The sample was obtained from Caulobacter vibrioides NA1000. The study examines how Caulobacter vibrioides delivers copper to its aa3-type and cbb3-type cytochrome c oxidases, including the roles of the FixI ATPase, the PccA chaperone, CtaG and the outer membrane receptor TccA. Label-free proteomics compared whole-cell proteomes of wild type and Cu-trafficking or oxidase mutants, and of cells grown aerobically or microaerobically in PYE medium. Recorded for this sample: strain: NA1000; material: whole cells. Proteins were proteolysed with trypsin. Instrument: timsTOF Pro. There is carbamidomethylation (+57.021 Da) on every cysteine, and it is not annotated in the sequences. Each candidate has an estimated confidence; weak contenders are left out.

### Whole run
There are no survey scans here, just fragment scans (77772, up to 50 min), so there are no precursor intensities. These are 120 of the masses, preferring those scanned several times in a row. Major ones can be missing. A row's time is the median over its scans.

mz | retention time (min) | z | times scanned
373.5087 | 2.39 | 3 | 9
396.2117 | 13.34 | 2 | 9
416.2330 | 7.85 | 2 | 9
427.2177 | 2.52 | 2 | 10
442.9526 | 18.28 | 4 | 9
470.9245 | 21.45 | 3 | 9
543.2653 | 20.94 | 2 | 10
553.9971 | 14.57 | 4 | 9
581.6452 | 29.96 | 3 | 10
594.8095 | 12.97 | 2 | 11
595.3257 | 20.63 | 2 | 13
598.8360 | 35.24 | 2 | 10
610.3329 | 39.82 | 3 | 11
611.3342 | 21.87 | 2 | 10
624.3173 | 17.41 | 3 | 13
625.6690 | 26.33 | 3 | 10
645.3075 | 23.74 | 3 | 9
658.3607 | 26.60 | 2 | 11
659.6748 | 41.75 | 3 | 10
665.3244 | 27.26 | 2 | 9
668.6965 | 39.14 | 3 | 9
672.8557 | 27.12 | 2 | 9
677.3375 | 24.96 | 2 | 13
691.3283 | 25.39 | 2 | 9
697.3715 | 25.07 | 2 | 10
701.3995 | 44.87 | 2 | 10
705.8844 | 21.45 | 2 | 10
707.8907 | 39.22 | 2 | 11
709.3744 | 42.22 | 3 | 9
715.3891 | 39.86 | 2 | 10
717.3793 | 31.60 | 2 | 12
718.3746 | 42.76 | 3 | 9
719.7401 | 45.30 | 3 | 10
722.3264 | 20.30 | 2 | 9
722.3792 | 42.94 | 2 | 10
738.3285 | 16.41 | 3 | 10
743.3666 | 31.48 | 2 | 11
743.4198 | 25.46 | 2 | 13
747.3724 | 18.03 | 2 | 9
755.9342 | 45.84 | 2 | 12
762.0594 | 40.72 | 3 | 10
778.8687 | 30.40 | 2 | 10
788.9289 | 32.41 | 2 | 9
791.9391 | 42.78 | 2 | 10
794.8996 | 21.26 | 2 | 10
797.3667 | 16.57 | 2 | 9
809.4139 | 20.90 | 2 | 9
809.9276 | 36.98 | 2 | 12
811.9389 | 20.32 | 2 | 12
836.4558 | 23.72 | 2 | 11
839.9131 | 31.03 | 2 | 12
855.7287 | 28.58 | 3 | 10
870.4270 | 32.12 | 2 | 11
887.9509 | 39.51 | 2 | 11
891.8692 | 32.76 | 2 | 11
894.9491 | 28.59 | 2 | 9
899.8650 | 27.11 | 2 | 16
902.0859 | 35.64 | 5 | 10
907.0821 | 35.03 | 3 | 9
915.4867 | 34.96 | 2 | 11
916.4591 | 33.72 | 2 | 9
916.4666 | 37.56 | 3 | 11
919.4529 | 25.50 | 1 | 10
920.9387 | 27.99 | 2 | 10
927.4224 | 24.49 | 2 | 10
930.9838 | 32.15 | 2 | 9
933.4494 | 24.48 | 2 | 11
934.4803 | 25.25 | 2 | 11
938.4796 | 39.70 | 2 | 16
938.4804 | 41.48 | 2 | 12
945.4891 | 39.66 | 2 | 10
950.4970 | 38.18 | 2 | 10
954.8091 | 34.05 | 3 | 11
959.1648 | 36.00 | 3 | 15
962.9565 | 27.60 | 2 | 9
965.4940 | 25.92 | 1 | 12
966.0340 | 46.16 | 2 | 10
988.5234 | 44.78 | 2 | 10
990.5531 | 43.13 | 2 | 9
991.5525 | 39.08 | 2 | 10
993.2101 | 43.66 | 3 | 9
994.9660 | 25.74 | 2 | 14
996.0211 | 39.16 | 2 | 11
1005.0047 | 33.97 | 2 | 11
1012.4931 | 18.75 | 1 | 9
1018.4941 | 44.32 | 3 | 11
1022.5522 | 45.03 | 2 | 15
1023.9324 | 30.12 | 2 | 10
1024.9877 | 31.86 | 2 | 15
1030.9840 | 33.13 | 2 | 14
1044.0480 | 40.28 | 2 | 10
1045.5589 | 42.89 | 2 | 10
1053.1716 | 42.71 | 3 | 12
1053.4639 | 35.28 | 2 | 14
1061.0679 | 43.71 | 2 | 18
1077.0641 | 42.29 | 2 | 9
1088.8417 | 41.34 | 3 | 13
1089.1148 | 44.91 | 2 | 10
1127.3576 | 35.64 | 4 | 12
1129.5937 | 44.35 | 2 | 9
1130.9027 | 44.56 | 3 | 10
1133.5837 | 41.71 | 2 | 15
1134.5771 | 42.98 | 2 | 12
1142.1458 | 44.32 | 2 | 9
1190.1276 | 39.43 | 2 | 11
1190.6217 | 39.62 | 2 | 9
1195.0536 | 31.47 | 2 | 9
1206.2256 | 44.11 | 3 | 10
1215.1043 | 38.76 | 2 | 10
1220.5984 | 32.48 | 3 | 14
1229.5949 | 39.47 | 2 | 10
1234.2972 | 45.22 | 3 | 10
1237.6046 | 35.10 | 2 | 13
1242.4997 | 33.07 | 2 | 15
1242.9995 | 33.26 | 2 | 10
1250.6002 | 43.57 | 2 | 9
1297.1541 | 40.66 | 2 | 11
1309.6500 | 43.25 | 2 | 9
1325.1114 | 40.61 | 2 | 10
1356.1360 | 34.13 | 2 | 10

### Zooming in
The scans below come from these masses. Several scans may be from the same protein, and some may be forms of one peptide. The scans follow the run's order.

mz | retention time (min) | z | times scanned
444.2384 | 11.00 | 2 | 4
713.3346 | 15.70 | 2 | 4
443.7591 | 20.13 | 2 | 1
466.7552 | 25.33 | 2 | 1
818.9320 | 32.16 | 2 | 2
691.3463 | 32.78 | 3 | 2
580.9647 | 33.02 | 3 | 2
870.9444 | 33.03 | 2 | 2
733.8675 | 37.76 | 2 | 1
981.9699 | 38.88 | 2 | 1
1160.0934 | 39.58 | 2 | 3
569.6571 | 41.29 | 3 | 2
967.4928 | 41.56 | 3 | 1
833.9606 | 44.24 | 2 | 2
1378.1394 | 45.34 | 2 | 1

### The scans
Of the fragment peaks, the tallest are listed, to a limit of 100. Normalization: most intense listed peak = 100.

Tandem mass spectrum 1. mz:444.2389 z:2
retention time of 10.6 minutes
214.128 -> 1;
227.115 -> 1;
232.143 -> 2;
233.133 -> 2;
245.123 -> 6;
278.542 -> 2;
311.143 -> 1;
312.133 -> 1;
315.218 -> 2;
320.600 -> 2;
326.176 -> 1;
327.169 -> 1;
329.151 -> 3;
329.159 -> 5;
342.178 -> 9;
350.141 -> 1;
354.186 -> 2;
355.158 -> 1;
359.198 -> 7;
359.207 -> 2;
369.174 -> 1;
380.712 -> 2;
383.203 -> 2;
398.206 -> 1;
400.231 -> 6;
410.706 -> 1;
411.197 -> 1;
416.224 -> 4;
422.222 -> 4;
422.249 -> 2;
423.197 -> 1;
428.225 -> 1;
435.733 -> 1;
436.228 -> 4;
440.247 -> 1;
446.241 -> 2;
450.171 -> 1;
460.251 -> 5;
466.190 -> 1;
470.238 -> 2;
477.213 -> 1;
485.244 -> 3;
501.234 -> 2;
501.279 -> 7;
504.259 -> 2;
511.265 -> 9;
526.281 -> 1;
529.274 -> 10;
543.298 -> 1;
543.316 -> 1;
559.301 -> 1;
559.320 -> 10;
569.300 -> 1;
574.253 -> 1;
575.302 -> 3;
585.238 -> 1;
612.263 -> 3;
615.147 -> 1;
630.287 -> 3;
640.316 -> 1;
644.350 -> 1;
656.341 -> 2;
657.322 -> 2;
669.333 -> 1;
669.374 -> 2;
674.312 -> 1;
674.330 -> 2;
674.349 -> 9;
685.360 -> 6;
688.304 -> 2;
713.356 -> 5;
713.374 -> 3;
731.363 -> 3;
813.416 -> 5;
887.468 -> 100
Top hit: GRDVTPSR
Confidence in the match: 99%
From: Thiamine-monophosphate kinase (thiL, Q9A8J2)
Marked peaks: y3 +PSR = 359.207, y4 +T = 460.251, y5 +V = 559.320, y6 +D = 674.349, b2 +GR = 214.128, b3 +D = 329.159, b4 +V = 428.225, b5 +T = 529.274, b7 +PS = 713.356, y2-NH3 = 245.123, y3-NH3 = 342.178, y6-H2O = 656.341, y6-NH3 = 657.322, y7-NH3 = 813.416, b3-H2O = 311.143, b3-NH3 = 312.133, b4-NH3 = 411.197, b5-H2O = 511.265, a4 = 400.231, a5 = 501.279, a7 = 685.360, precursor = 887.468

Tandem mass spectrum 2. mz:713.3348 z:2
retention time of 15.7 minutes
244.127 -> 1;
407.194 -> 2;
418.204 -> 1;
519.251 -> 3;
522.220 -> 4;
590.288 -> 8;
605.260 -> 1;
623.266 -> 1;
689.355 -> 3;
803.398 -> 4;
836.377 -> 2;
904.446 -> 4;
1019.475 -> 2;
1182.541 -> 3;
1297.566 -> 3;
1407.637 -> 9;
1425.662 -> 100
Top hit: KDYDTNVATQDR
Confidence in the match: 99%
From: Beta-barrel porin type 2 (CCNA_00162, A0A0H3C3X1)
Marked peaks: y3 +QDR = 418.204, y4 +T = 519.251, y5 +A = 590.288, y6 +V = 689.355, y7 +N = 803.398, y8 +T = 904.446, y9 +D = 1019.475, y10 +Y = 1182.541, y11 +D = 1297.566, b2 +KD = 244.127, b3 +Y = 407.194, b4 +D = 522.220, b5 +T = 623.266, b7 +NV = 836.377, b5-H2O = 605.260, precursor = 1425.662

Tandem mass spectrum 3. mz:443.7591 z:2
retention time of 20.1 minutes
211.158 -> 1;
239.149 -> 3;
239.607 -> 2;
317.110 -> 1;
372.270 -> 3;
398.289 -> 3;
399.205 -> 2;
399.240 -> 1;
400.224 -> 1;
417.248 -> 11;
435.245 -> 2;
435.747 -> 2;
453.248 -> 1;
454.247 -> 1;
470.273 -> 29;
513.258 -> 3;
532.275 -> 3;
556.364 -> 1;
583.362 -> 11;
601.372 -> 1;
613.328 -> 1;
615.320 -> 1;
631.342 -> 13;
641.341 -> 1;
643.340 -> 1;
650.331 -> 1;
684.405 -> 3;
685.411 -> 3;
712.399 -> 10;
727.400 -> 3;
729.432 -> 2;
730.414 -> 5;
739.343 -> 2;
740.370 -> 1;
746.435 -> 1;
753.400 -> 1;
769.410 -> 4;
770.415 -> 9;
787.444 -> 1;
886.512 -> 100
Top hit: VRVDLER
Confidence in the match: 99%
From: Thiamine-monophosphate kinase (thiL, Q9A8J2)
Marked peaks: y3 +LER = 417.248, y4 +D = 532.275, y5 +V = 631.342, y6 +R = 787.444, b4 = 470.273, b5 +L = 583.362, b6 +E = 712.399, y3-H2O = 399.240, y3-NH3 = 400.224, y5-H2O = 613.328, y6-NH3 = 770.415, b2-NH3 = 239.149, b4-NH3 = 453.248, a6 = 684.405, precursor-NH3 2+ = 435.245, precursor = 886.512

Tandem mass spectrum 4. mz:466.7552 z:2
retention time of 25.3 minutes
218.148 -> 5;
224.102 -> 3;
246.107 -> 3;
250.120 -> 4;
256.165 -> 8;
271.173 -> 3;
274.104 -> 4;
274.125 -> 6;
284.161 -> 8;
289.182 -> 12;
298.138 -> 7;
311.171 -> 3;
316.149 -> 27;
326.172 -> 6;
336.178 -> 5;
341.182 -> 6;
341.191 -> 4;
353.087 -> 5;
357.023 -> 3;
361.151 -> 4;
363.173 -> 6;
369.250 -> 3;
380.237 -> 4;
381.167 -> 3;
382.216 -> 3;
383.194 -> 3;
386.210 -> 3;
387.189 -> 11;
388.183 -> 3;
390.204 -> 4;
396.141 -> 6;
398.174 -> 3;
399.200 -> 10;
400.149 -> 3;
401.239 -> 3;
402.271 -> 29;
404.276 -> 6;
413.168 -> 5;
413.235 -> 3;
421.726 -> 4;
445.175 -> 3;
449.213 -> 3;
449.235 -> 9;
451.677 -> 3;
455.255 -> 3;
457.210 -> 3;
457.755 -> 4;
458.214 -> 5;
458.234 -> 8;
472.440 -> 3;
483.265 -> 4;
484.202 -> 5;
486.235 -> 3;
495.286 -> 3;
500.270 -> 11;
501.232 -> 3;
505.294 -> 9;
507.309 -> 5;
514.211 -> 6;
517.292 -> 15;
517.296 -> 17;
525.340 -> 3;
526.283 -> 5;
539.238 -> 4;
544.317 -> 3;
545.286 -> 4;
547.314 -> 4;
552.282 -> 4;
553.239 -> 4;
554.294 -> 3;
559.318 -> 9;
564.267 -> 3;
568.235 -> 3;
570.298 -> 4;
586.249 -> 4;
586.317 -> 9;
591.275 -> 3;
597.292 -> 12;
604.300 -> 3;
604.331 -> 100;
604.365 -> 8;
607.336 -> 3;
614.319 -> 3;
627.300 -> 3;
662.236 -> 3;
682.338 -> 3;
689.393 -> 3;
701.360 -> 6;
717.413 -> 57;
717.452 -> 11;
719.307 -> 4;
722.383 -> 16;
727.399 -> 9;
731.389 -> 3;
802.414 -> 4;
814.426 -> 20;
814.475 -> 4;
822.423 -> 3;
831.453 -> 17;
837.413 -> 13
Top hit: TNLSDLAAK
Confidence in the match: 99%
From: Thiamine-monophosphate kinase (thiL, Q9A8J2)
Marked peaks: y2 +AK = 218.148, y3 +A = 289.182, y4 +L = 402.271, y5 +D = 517.296, y6 +S = 604.331, y7 +L = 717.413, y8 +N = 831.453, y5-NH3 = 500.270, y6-H2O = 586.317, y8-NH3 = 814.426, b3-H2O = 311.171, b5-NH3 = 514.211, b6-NH3 = 627.300, precursor-H2O 2+ = 457.755, precursor-NH3 2+ = 458.234, internal-LAA = 256.165, internal-LSD-H2O = 298.138, internal-LSD = 316.149

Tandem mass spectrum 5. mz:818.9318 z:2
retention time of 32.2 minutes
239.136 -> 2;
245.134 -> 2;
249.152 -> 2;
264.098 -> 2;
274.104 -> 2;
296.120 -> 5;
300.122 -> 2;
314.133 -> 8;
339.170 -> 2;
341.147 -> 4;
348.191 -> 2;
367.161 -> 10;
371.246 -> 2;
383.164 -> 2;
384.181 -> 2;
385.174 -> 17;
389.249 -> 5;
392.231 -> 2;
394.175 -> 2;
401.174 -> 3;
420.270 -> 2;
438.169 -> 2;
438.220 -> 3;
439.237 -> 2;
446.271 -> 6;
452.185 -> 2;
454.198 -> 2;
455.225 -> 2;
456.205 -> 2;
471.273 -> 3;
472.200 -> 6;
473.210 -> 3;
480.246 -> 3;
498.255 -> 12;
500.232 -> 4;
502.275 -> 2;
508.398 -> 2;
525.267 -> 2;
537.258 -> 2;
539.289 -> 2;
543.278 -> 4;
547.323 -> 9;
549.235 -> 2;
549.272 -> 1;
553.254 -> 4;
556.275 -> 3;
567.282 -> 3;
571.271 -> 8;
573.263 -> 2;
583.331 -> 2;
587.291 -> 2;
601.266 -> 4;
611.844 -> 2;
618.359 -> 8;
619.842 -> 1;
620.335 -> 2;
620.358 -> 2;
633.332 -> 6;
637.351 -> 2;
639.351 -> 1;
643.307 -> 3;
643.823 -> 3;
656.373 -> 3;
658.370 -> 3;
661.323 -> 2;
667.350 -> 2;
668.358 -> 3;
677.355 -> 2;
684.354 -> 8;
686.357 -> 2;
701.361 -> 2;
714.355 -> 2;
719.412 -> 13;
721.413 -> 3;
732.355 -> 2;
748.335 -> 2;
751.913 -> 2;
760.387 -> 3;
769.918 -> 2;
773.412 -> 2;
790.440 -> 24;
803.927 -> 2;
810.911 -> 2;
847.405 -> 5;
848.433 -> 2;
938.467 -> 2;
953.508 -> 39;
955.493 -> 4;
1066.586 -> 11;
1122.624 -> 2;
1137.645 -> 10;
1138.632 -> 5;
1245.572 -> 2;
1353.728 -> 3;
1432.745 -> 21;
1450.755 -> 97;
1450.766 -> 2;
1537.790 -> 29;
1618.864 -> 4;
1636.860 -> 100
Top hit: VSPDTAIYATATGNKK
Confidence in the match: 99%
From: Beta-barrel porin type 2 (CCNA_00162, A0A0H3C3X1)
Marked peaks: y3 +NKK = 389.249, y4 +G = 446.271, y5 +T = 547.323, y6 +A = 618.359, y7 +T = 719.412, y8 +A = 790.440, y9 +Y = 953.508, y10 +I = 1066.586, y11 +A = 1137.645, y12 2+ +T = 619.842, y13 2+ +D = 677.355, y14 +P = 1450.755, y15 +S = 1537.790, b5 = 500.232, b6 +A = 571.271, b7 +I = 684.354, b8 +Y = 847.405, y8-NH3 = 773.412, y13-H2O 2+ = 668.358, y14-H2O = 1432.745, y15-H2O 2+ = 760.387, b6-H2O = 553.254, a6 = 543.278, precursor = 1636.860, internal-PDT = 314.133, internal-AIY = 348.191, internal-PDTA = 385.174, internal-PDTAI = 498.255, internal-PDTAIY = 661.323

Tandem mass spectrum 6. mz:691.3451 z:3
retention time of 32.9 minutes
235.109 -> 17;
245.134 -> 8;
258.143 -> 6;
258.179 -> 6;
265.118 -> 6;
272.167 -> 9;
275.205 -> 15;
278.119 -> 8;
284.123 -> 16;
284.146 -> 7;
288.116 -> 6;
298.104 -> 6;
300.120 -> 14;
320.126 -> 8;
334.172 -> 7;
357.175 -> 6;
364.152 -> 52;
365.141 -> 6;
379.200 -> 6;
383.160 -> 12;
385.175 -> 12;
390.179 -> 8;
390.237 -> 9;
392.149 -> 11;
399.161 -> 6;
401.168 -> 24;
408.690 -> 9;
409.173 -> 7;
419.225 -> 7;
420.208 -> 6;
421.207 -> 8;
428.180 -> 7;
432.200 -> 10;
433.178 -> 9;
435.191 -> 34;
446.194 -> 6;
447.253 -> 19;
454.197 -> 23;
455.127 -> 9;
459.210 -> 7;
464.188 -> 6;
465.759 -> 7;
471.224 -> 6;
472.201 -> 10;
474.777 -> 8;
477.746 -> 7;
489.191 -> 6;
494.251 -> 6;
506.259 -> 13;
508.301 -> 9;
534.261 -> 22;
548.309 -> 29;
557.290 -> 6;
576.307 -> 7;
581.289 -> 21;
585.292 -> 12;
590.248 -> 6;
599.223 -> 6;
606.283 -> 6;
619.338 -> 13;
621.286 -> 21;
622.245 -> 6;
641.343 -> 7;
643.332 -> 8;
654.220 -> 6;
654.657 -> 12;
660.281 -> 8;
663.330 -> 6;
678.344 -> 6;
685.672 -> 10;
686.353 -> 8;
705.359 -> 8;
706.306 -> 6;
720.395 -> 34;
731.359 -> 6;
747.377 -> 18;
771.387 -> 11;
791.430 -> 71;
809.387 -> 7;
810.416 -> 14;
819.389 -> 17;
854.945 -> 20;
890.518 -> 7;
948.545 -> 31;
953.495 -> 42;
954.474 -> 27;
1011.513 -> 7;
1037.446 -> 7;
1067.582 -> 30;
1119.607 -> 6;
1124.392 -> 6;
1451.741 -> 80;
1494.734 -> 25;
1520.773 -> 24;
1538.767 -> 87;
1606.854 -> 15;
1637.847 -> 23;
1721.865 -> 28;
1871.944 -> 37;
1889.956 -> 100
Top hit: AEYAVSPDTAIYATATGN(+0.98)KK
Confidence in the match: 99%
From: Beta-barrel porin type 2 (CCNA_00162, A0A0H3C3X1)
Marked peaks: y2 +KK = 275.205, y3 +N(+0.98) = 390.237, y4 +G = 447.253, y5 +T = 548.309, y6 +A = 619.338, y7 +T = 720.395, y8 +A = 791.430, y9 +Y = 954.474, y9 2+ = 477.746, y10 +I = 1067.582, y14 = 1451.741, y15 +S = 1538.767, y16 +V = 1637.847, y17 2+ +A = 854.945, y18 +Y = 1871.944, b3 +AEY = 364.152, b4 +A = 435.191, b5 +V = 534.261, b6 +S = 621.286, y2-NH3 = 258.179, y15-H2O = 1520.773, y16-H2O 2+ = 810.416, precursor-NH3 3+ = 685.672, internal-YA = 235.109, internal-SPD = 300.120, internal-PDTA = 385.175, internal-SPDT = 401.168, internal-YAVS = 421.207

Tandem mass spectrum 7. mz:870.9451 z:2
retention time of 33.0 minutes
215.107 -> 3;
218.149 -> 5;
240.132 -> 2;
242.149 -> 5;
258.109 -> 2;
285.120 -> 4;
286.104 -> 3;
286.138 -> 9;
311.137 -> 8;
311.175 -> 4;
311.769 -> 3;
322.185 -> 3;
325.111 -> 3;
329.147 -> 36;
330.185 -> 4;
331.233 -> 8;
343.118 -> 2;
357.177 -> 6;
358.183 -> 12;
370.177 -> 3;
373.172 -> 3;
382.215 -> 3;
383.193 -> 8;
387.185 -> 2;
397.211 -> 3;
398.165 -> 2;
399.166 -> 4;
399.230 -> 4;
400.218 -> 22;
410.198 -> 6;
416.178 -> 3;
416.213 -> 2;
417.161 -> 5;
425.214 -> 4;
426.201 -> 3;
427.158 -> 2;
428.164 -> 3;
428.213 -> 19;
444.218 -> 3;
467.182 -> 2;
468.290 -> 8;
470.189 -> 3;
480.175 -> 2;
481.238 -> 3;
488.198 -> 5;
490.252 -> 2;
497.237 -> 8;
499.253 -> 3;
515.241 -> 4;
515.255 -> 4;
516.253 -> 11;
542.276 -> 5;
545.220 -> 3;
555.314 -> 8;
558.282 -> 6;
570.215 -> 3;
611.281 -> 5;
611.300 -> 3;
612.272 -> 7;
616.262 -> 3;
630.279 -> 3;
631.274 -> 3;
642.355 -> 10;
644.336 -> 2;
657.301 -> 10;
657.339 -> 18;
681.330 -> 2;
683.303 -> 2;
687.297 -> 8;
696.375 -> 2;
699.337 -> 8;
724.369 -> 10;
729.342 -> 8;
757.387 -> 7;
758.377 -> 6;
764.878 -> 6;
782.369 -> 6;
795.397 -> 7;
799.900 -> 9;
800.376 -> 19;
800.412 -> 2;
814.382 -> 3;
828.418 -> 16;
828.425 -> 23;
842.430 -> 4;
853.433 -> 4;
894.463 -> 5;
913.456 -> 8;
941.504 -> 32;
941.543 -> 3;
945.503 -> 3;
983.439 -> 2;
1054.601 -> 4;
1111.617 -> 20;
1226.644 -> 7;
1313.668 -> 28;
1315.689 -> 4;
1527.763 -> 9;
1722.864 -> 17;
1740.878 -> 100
Top hit: AAADVSDGLLADSSHIAK
Confidence in the match: 99%
From: Thiamine-monophosphate kinase (thiL, Q9A8J2)
Marked peaks: y2 +AK = 218.149, y3 +I = 331.233, y4 +H = 468.290, y5 +S = 555.314, y6 +S = 642.355, y7 +D = 757.387, y8 +A = 828.418, y9 +L = 941.504, y10 +L = 1054.601, y11 +G = 1111.617, y12 +D = 1226.644, y13 +S = 1313.668, y13 2+ = 657.339, y15 +DV = 1527.763, y16 2+ +A = 799.900, b4 = 329.147, b5 +V = 428.213, b6 +S = 515.241, b7 +D = 630.279, b8 +G = 687.297, b9 +L = 800.376, b10 +L = 913.456, b4-H2O = 311.137, b5-H2O = 410.198, b6-H2O = 497.237, b7-H2O = 612.272, b9-H2O = 782.369, a5 = 400.218, precursor = 1740.878, internal-AAD = 258.109, internal-ADV = 286.138, internal-HIA = 322.185, internal-AADV = 357.177, internal-ADVS = 373.172, internal-LADS = 387.185, internal-DVSD = 417.161, internal-SSHI = 425.214, internal-DSSH = 427.158

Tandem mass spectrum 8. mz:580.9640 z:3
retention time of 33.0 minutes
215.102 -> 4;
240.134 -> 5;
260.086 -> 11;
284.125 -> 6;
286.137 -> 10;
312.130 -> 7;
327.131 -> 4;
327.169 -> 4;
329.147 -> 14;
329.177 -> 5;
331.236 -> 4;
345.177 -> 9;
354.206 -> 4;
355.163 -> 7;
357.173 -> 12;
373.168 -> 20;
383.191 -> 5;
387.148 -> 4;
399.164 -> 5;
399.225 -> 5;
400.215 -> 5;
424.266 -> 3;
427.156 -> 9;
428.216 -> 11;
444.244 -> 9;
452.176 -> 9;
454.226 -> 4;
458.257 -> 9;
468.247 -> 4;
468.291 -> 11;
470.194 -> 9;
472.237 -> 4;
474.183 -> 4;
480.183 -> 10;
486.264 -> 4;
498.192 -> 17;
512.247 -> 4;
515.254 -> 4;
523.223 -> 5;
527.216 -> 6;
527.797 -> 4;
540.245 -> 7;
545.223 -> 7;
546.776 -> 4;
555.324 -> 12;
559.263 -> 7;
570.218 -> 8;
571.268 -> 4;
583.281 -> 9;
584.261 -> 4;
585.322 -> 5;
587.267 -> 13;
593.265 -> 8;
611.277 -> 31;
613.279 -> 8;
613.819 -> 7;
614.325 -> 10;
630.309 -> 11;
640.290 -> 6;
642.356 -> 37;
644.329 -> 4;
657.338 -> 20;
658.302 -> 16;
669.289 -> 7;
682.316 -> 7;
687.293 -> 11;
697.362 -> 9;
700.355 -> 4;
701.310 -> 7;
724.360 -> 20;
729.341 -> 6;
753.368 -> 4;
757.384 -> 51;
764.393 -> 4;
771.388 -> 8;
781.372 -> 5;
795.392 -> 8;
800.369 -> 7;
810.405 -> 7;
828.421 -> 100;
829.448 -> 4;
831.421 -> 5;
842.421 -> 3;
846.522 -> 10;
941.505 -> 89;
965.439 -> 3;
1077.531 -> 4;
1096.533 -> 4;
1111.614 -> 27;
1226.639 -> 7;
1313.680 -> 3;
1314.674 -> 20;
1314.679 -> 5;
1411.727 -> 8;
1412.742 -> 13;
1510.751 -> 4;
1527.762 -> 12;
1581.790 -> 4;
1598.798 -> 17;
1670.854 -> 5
Same neutral mass as scan 7, in a different charge state and at about the same time. Shared peaks include scan 7's y7, y8, y9, y11, y12, y13, y13 2+ and y15.
Top hit: AAADVSDGLLADSSHIAK
Confidence in the match: 99%
From: Thiamine-monophosphate kinase (thiL, Q9A8J2)
Marked peaks: y3 +IAK = 331.236, y4 +H = 468.291, y5 +S = 555.324, y6 +S = 642.356, y7 +D = 757.384, y8 +A = 828.421, y9 +L = 941.505, y10 2+ +L = 527.797, y11 +G = 1111.614, y12 +D = 1226.639, y12 2+ = 613.819, y13 +S = 1313.680, y13 2+ = 657.338, y14 +V = 1412.742, y15 +D = 1527.762, y15 2+ = 764.393, y16 +A = 1598.798, b4 = 329.147, b5 +V = 428.216, b6 +S = 515.254, b8 +DG = 687.293, b9 +L = 800.369, y8-H2O = 810.405, y15-NH3 = 1510.751, y16-NH3 = 1581.790, b8-H2O = 669.289, b16-H2O 2+ = 753.368, internal-DV = 215.102, internal-SDG = 260.086, internal-ADV = 286.137, internal-SSH = 312.130, internal-DGLL = 399.225, internal-DSSH = 427.156, y12 2+ 13C = 614.325, y13 13C = 1314.679

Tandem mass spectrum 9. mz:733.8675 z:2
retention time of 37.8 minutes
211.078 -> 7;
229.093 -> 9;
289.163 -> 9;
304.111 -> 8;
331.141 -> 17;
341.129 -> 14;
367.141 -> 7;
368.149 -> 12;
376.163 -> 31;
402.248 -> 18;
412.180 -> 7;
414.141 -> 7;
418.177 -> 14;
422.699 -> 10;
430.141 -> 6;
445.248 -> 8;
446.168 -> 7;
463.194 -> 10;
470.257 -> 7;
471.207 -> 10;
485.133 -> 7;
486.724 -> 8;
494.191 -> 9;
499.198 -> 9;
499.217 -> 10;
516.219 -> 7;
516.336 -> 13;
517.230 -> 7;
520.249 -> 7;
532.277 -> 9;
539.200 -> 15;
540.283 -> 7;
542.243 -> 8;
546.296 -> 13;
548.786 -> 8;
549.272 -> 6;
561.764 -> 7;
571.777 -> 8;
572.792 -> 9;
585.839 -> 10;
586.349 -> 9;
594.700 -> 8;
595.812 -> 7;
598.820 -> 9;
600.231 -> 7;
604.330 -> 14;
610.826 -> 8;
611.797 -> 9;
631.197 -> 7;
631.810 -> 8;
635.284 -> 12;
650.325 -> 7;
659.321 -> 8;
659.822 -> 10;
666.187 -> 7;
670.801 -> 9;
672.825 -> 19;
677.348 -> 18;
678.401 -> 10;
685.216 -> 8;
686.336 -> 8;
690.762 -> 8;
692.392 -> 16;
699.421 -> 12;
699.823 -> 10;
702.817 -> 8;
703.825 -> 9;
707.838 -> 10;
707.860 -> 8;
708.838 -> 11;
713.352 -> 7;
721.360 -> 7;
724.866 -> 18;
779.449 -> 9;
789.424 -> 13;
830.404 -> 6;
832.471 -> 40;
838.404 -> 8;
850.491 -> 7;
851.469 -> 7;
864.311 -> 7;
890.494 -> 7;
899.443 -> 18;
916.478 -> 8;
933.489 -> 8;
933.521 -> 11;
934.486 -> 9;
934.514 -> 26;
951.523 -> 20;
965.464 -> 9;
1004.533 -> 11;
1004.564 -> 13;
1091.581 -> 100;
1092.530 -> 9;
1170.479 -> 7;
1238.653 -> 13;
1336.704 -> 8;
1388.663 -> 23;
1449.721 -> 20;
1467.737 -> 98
Top hit: NNFSATAT(-18.01)YLLNR
Confidence in the match: 55%
Other contenders: NNFSAT(-18.01)ATYLLNR (prob. 15%)
The peaks do not settle the modification site.
From: Beta-barrel porin type 2 (CCNA_00162, A0A0H3C3X1), if the peptide is right
Marked peaks for the leading candidate: y2 +NR = 289.163, y3 +L = 402.248, y5 +YL = 678.401, y7 +AT(-18.01) = 832.471, y8 +T = 933.521, y9 +A = 1004.564, y10 +S = 1091.581, y10 2+ = 546.296, y11 +F = 1238.653, b2 +NN = 229.093, b3 +F = 376.163, b4 +S = 463.194, b6 +AT = 635.284, y8-NH3 = 916.478, y11-H2O 2+ = 610.826, b4-NH3 = 446.168, b5-H2O = 516.219, precursor-H2O 2+ = 724.866

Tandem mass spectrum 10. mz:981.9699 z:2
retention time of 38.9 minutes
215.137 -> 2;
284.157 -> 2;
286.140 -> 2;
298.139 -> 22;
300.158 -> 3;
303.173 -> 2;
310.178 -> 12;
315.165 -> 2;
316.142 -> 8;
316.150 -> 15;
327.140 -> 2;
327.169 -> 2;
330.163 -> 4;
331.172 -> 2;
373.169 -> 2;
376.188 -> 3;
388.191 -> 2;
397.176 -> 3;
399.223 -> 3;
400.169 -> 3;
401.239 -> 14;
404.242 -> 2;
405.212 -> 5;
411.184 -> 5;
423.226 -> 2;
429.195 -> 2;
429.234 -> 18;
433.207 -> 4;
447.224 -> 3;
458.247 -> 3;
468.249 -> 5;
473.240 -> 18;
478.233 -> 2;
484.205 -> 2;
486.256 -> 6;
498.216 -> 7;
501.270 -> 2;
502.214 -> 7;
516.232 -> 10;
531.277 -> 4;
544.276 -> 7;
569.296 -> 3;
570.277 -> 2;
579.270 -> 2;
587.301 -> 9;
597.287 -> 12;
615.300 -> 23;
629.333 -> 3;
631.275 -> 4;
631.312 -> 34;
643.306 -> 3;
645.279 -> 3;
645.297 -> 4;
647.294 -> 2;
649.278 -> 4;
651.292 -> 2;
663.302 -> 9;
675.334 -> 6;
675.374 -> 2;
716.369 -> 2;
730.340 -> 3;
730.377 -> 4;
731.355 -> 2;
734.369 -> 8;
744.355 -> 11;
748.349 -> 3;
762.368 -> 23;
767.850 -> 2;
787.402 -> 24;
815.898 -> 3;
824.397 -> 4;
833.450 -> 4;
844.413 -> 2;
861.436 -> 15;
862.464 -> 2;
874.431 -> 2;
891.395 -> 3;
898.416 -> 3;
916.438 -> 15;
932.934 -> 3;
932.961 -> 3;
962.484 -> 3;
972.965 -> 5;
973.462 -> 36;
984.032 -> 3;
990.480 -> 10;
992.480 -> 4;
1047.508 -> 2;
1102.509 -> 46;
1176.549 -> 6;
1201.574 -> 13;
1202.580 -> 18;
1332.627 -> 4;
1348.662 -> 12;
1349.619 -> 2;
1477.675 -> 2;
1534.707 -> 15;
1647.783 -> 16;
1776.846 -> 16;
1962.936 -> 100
Top hit: VSEIGEFVEGEGVSAYYK
Confidence in the match: 99%
From: Thiamine-monophosphate kinase (thiL, Q9A8J2)
Marked peaks: y2 +YK = 310.178, y3 +Y = 473.240, y4 +A = 544.276, y5 +S = 631.312, y6 +V = 730.377, y7 +G = 787.402, y8 +E = 916.438, y9 +G = 973.462, y10 +E = 1102.509, y11 +V = 1201.574, y13 +EF = 1477.675, y14 +G = 1534.707, y14 2+ = 767.850, y15 +I = 1647.783, y15 2+ = 824.397, y16 +E = 1776.846, b3 +VSE = 316.150, b4 +I = 429.234, b5 +G = 486.256, b6 +E = 615.300, b7 +F = 762.368, b8 +V = 861.436, b9 +E = 990.480, b10 +G = 1047.508, b11 +E = 1176.549, b13 +GV = 1332.627, y9-H2O 2+ = 478.233, y13-H2O 2+ = 730.340, b3-H2O = 298.139, b5-H2O = 468.249, b6-H2O = 597.287, b7-H2O = 744.355, a4 = 401.239, a6 = 587.301, a7 = 734.369, a9 = 962.484, precursor-H2O 2+ = 972.965, precursor = 1962.936, internal-VEG = 286.140, internal-EIG = 300.158, internal-GVSA = 315.165, internal-EGVS = 373.169, internal-EFV = 376.188, internal-EIGE = 429.195, internal-GEFV = 433.207, internal-IGEF = 447.224, y11 13C = 1202.580

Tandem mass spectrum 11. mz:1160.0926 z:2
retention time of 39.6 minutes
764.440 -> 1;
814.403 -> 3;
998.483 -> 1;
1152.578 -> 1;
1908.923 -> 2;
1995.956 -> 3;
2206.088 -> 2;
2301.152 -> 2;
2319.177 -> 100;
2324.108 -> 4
Top hit: LPLSPGAQAWLDQQPEQVEGR
Confidence in the match: 90%
From: Thiamine-monophosphate kinase (thiL, Q9A8J2)
Marked peaks: y7 = 814.403, y17 = 1908.923, y18 +S = 1995.956, y18 2+ = 998.483, y20 +PL = 2206.088, b8 = 764.440, precursor = 2319.177

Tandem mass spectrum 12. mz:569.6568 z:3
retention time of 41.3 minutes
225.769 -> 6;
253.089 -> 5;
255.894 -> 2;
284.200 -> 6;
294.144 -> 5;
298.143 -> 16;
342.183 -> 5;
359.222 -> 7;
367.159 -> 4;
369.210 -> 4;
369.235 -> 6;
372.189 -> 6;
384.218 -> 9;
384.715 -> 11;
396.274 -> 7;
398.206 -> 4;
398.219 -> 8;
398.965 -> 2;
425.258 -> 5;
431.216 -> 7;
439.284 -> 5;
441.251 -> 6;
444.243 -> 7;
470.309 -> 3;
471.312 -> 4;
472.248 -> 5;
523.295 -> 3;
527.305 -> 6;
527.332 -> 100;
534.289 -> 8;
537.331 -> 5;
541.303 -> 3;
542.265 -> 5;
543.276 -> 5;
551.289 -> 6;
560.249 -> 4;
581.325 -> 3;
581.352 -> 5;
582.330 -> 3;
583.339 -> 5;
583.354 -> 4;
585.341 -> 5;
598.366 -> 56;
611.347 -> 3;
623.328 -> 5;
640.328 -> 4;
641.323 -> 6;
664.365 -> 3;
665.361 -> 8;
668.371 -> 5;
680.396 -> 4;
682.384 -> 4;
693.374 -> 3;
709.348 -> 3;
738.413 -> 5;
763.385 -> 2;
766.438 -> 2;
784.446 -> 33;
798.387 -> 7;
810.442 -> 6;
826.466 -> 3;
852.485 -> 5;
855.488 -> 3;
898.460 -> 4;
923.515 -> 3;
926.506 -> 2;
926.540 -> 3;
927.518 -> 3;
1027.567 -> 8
Top hit: VIAPAEVTAAWAGPVVR
Confidence in the match: 99%
From: tRNA 5-methylaminomethyl-2-thiouridine biosynthesis bifunctional protein MnmC (mnmC, Q9AA58)
Marked peaks: y4 = 470.309, y5 +G = 527.332, y6 +A = 598.366, y7 +W = 784.446, y8 +A = 855.488, y9 +A = 926.506, y10 +T = 1027.567, b3 +VIA = 284.200, b6 +PAE = 581.325, b7 +V = 680.396, b9 +TA = 852.485, b10 +A = 923.515, y6-NH3 = 581.352, y7-NH3 2+ = 384.218

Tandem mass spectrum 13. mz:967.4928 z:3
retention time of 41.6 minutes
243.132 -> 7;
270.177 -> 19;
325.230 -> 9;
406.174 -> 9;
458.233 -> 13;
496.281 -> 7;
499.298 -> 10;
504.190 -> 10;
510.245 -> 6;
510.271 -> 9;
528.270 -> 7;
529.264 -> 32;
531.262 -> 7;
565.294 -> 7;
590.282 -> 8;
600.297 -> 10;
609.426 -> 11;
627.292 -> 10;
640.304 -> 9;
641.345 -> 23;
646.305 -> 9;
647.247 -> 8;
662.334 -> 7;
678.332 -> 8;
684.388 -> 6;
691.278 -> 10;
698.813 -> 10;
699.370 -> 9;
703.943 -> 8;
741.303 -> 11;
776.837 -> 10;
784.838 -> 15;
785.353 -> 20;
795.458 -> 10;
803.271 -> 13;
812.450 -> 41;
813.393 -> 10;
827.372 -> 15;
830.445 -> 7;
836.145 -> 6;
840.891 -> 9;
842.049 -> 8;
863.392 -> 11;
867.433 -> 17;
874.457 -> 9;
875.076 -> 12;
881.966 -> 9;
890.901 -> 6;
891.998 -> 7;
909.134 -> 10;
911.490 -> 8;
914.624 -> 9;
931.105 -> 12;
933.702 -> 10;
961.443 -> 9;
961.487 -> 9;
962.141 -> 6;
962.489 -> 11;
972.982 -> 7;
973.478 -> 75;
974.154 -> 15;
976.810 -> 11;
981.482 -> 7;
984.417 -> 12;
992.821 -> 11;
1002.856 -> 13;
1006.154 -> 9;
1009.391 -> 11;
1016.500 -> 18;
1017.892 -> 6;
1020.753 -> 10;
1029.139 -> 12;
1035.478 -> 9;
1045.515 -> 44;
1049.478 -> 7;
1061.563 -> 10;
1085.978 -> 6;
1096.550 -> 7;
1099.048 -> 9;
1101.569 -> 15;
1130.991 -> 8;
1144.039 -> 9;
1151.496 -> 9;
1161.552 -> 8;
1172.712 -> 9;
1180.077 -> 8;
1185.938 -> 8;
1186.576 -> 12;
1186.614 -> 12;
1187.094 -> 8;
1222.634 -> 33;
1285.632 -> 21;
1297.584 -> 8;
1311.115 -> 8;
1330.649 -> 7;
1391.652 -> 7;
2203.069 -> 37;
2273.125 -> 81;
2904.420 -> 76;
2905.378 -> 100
Top hit: SIQEAVALGSPGYIAN(+0.98)TVGASIDHELMR
Confidence in the match: 40%
From: Beta-barrel porin type 2 (CCNA_00162, A0A0H3C3X1), if the peptide is right
Marked peaks: y18 2+ = 972.982, y19 2+ +S = 1016.500, y22 +ALG = 2273.125, y23 2+ +V = 1186.614, b4 = 458.233, b5 +A = 529.264, b7 +VA = 699.370, b8 +L = 812.450, y4-NH3 = 531.262, precursor-H2O 3+ = 961.487

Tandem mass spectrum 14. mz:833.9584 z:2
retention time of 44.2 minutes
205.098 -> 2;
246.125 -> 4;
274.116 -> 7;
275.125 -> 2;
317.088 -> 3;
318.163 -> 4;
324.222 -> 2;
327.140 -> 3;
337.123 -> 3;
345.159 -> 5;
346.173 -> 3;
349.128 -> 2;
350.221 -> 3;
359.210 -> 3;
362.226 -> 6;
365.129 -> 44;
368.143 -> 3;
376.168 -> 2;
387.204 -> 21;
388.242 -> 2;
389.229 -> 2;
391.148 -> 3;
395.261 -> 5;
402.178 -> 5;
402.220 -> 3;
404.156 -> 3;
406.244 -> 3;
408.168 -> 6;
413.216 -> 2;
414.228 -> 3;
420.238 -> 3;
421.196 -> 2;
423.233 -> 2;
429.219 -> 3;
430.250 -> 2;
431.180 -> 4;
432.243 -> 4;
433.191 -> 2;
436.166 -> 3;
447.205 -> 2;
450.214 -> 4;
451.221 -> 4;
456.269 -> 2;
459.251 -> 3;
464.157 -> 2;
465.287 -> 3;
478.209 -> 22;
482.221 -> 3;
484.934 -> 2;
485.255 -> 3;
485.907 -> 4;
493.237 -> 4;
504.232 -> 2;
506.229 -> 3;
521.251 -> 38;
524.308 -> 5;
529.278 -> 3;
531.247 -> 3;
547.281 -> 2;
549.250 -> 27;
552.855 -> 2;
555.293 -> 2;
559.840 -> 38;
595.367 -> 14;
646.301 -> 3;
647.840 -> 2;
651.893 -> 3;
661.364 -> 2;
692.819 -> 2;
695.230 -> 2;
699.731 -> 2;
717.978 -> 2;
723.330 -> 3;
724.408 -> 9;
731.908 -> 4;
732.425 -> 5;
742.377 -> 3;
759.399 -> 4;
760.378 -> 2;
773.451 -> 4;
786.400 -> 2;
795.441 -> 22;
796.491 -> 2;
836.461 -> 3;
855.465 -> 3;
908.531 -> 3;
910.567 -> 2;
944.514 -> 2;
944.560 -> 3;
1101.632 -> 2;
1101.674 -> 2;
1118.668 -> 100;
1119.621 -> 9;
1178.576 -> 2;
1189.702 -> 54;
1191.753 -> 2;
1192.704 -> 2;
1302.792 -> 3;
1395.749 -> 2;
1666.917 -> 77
Top hit: GFCLAPLLAEHLVAR
Confidence in the match: 99%
From: tRNA 5-methylaminomethyl-2-thiouridine biosynthesis bifunctional protein MnmC (mnmC, Q9AA58)
Marked peaks: y5 = 595.367, y6 +E = 724.408, y7 +A = 795.441, y8 +L = 908.531, y10 +PL = 1118.668, y10 2+ = 559.840, y11 +A = 1189.702, y12 +L = 1302.792, y12 2+ = 651.893, y13 2+ +C = 731.908, b2 +GF = 205.098, b3 +C = 365.129, b4 +L = 478.209, b5 +A = 549.250, b6 +P = 646.301, b7 +L = 759.399, y7-H2O 2+ = 389.229, y10-NH3 = 1101.632, b5-H2O = 531.247, a4 = 450.214, a5 = 521.251, precursor = 1666.917, internal-CLA = 345.159, internal-HLV = 350.221, internal-PLLAE = 524.308, internal-PLLAEH = 661.364

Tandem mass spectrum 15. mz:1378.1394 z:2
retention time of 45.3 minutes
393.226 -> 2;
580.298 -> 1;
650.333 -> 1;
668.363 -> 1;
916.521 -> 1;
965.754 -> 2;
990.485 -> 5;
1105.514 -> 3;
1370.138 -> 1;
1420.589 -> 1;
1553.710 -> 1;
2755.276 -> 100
Top hit: ISLASGGDDYEIVCAVDPNEAWAFR
Confidence in the match: 60%
From: Thiamine-monophosphate kinase (thiL, Q9A8J2), if the peptide is right
Marked peaks: y3 +AFR = 393.226, y5 +AW = 650.333, y8 +PNE = 990.485, y9 +D = 1105.514, precursor = 2755.276

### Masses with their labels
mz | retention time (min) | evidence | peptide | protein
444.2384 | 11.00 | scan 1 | GRDVTPSR | thiL
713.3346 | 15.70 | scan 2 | KDYDTNVATQDR | Beta-barrel porin type 2 (A0A0H3C3X1)
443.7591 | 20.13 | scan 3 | VRVDLER | thiL
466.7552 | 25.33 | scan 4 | TNLSDLAAK | thiL
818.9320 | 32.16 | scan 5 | VSPDTAIYATATGNKK | Beta-barrel porin type 2 (A0A0H3C3X1)
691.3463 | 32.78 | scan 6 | AEYAVSPDTAIYATATGN(+0.98)KK | Beta-barrel porin type 2 (A0A0H3C3X1)
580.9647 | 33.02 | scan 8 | AAADVSDGLLADSSHIAK | thiL
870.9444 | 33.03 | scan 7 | AAADVSDGLLADSSHIAK | thiL
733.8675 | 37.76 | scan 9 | NNFSATAT(-18.01)YLLNR (uncertain) | Beta-barrel porin type 2 (A0A0H3C3X1), if the peptide is right
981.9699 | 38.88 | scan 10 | VSEIGEFVEGEGVSAYYK | thiL
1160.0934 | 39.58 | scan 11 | LPLSPGAQAWLDQQPEQVEGR | thiL
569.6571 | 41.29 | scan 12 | VIAPAEVTAAWAGPVVR | mnmC
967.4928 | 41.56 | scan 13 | SIQEAVALGSPGYIAN(+0.98)TVGASIDHELMR (only a guess) | Beta-barrel porin type 2 (A0A0H3C3X1), if the peptide is right
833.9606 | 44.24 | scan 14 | GFCLAPLLAEHLVAR | mnmC
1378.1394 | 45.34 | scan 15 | ISLASGGDDYEIVCAVDPNEAWAFR (uncertain) | thiL, if the peptide is right

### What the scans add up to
- Scans 1, 3, 4, 7, 8, 10 and 11: 6 peptides of Thiamine-monophosphate kinase (thiL, Q9A8J2). These scans cover residues 99-107, 236-253, 259-286 and 321-346 of its 352 residues. Scan 15 may belong here too.
- Scans 2, 5 and 6: 3 peptides of Beta-barrel porin type 2 (CCNA_00162, A0A0H3C3X1). These scans cover residues 225-255 of its 422 residues. Scans 9 and 13 may belong here too.
- Scans 12 and 14: 2 peptides of tRNA 5-methylaminomethyl-2-thiouridine biosynthesis bifunctional protein MnmC (mnmC, Q9AA58). These scans cover residues 377-393 and 547-561 of its 591 residues.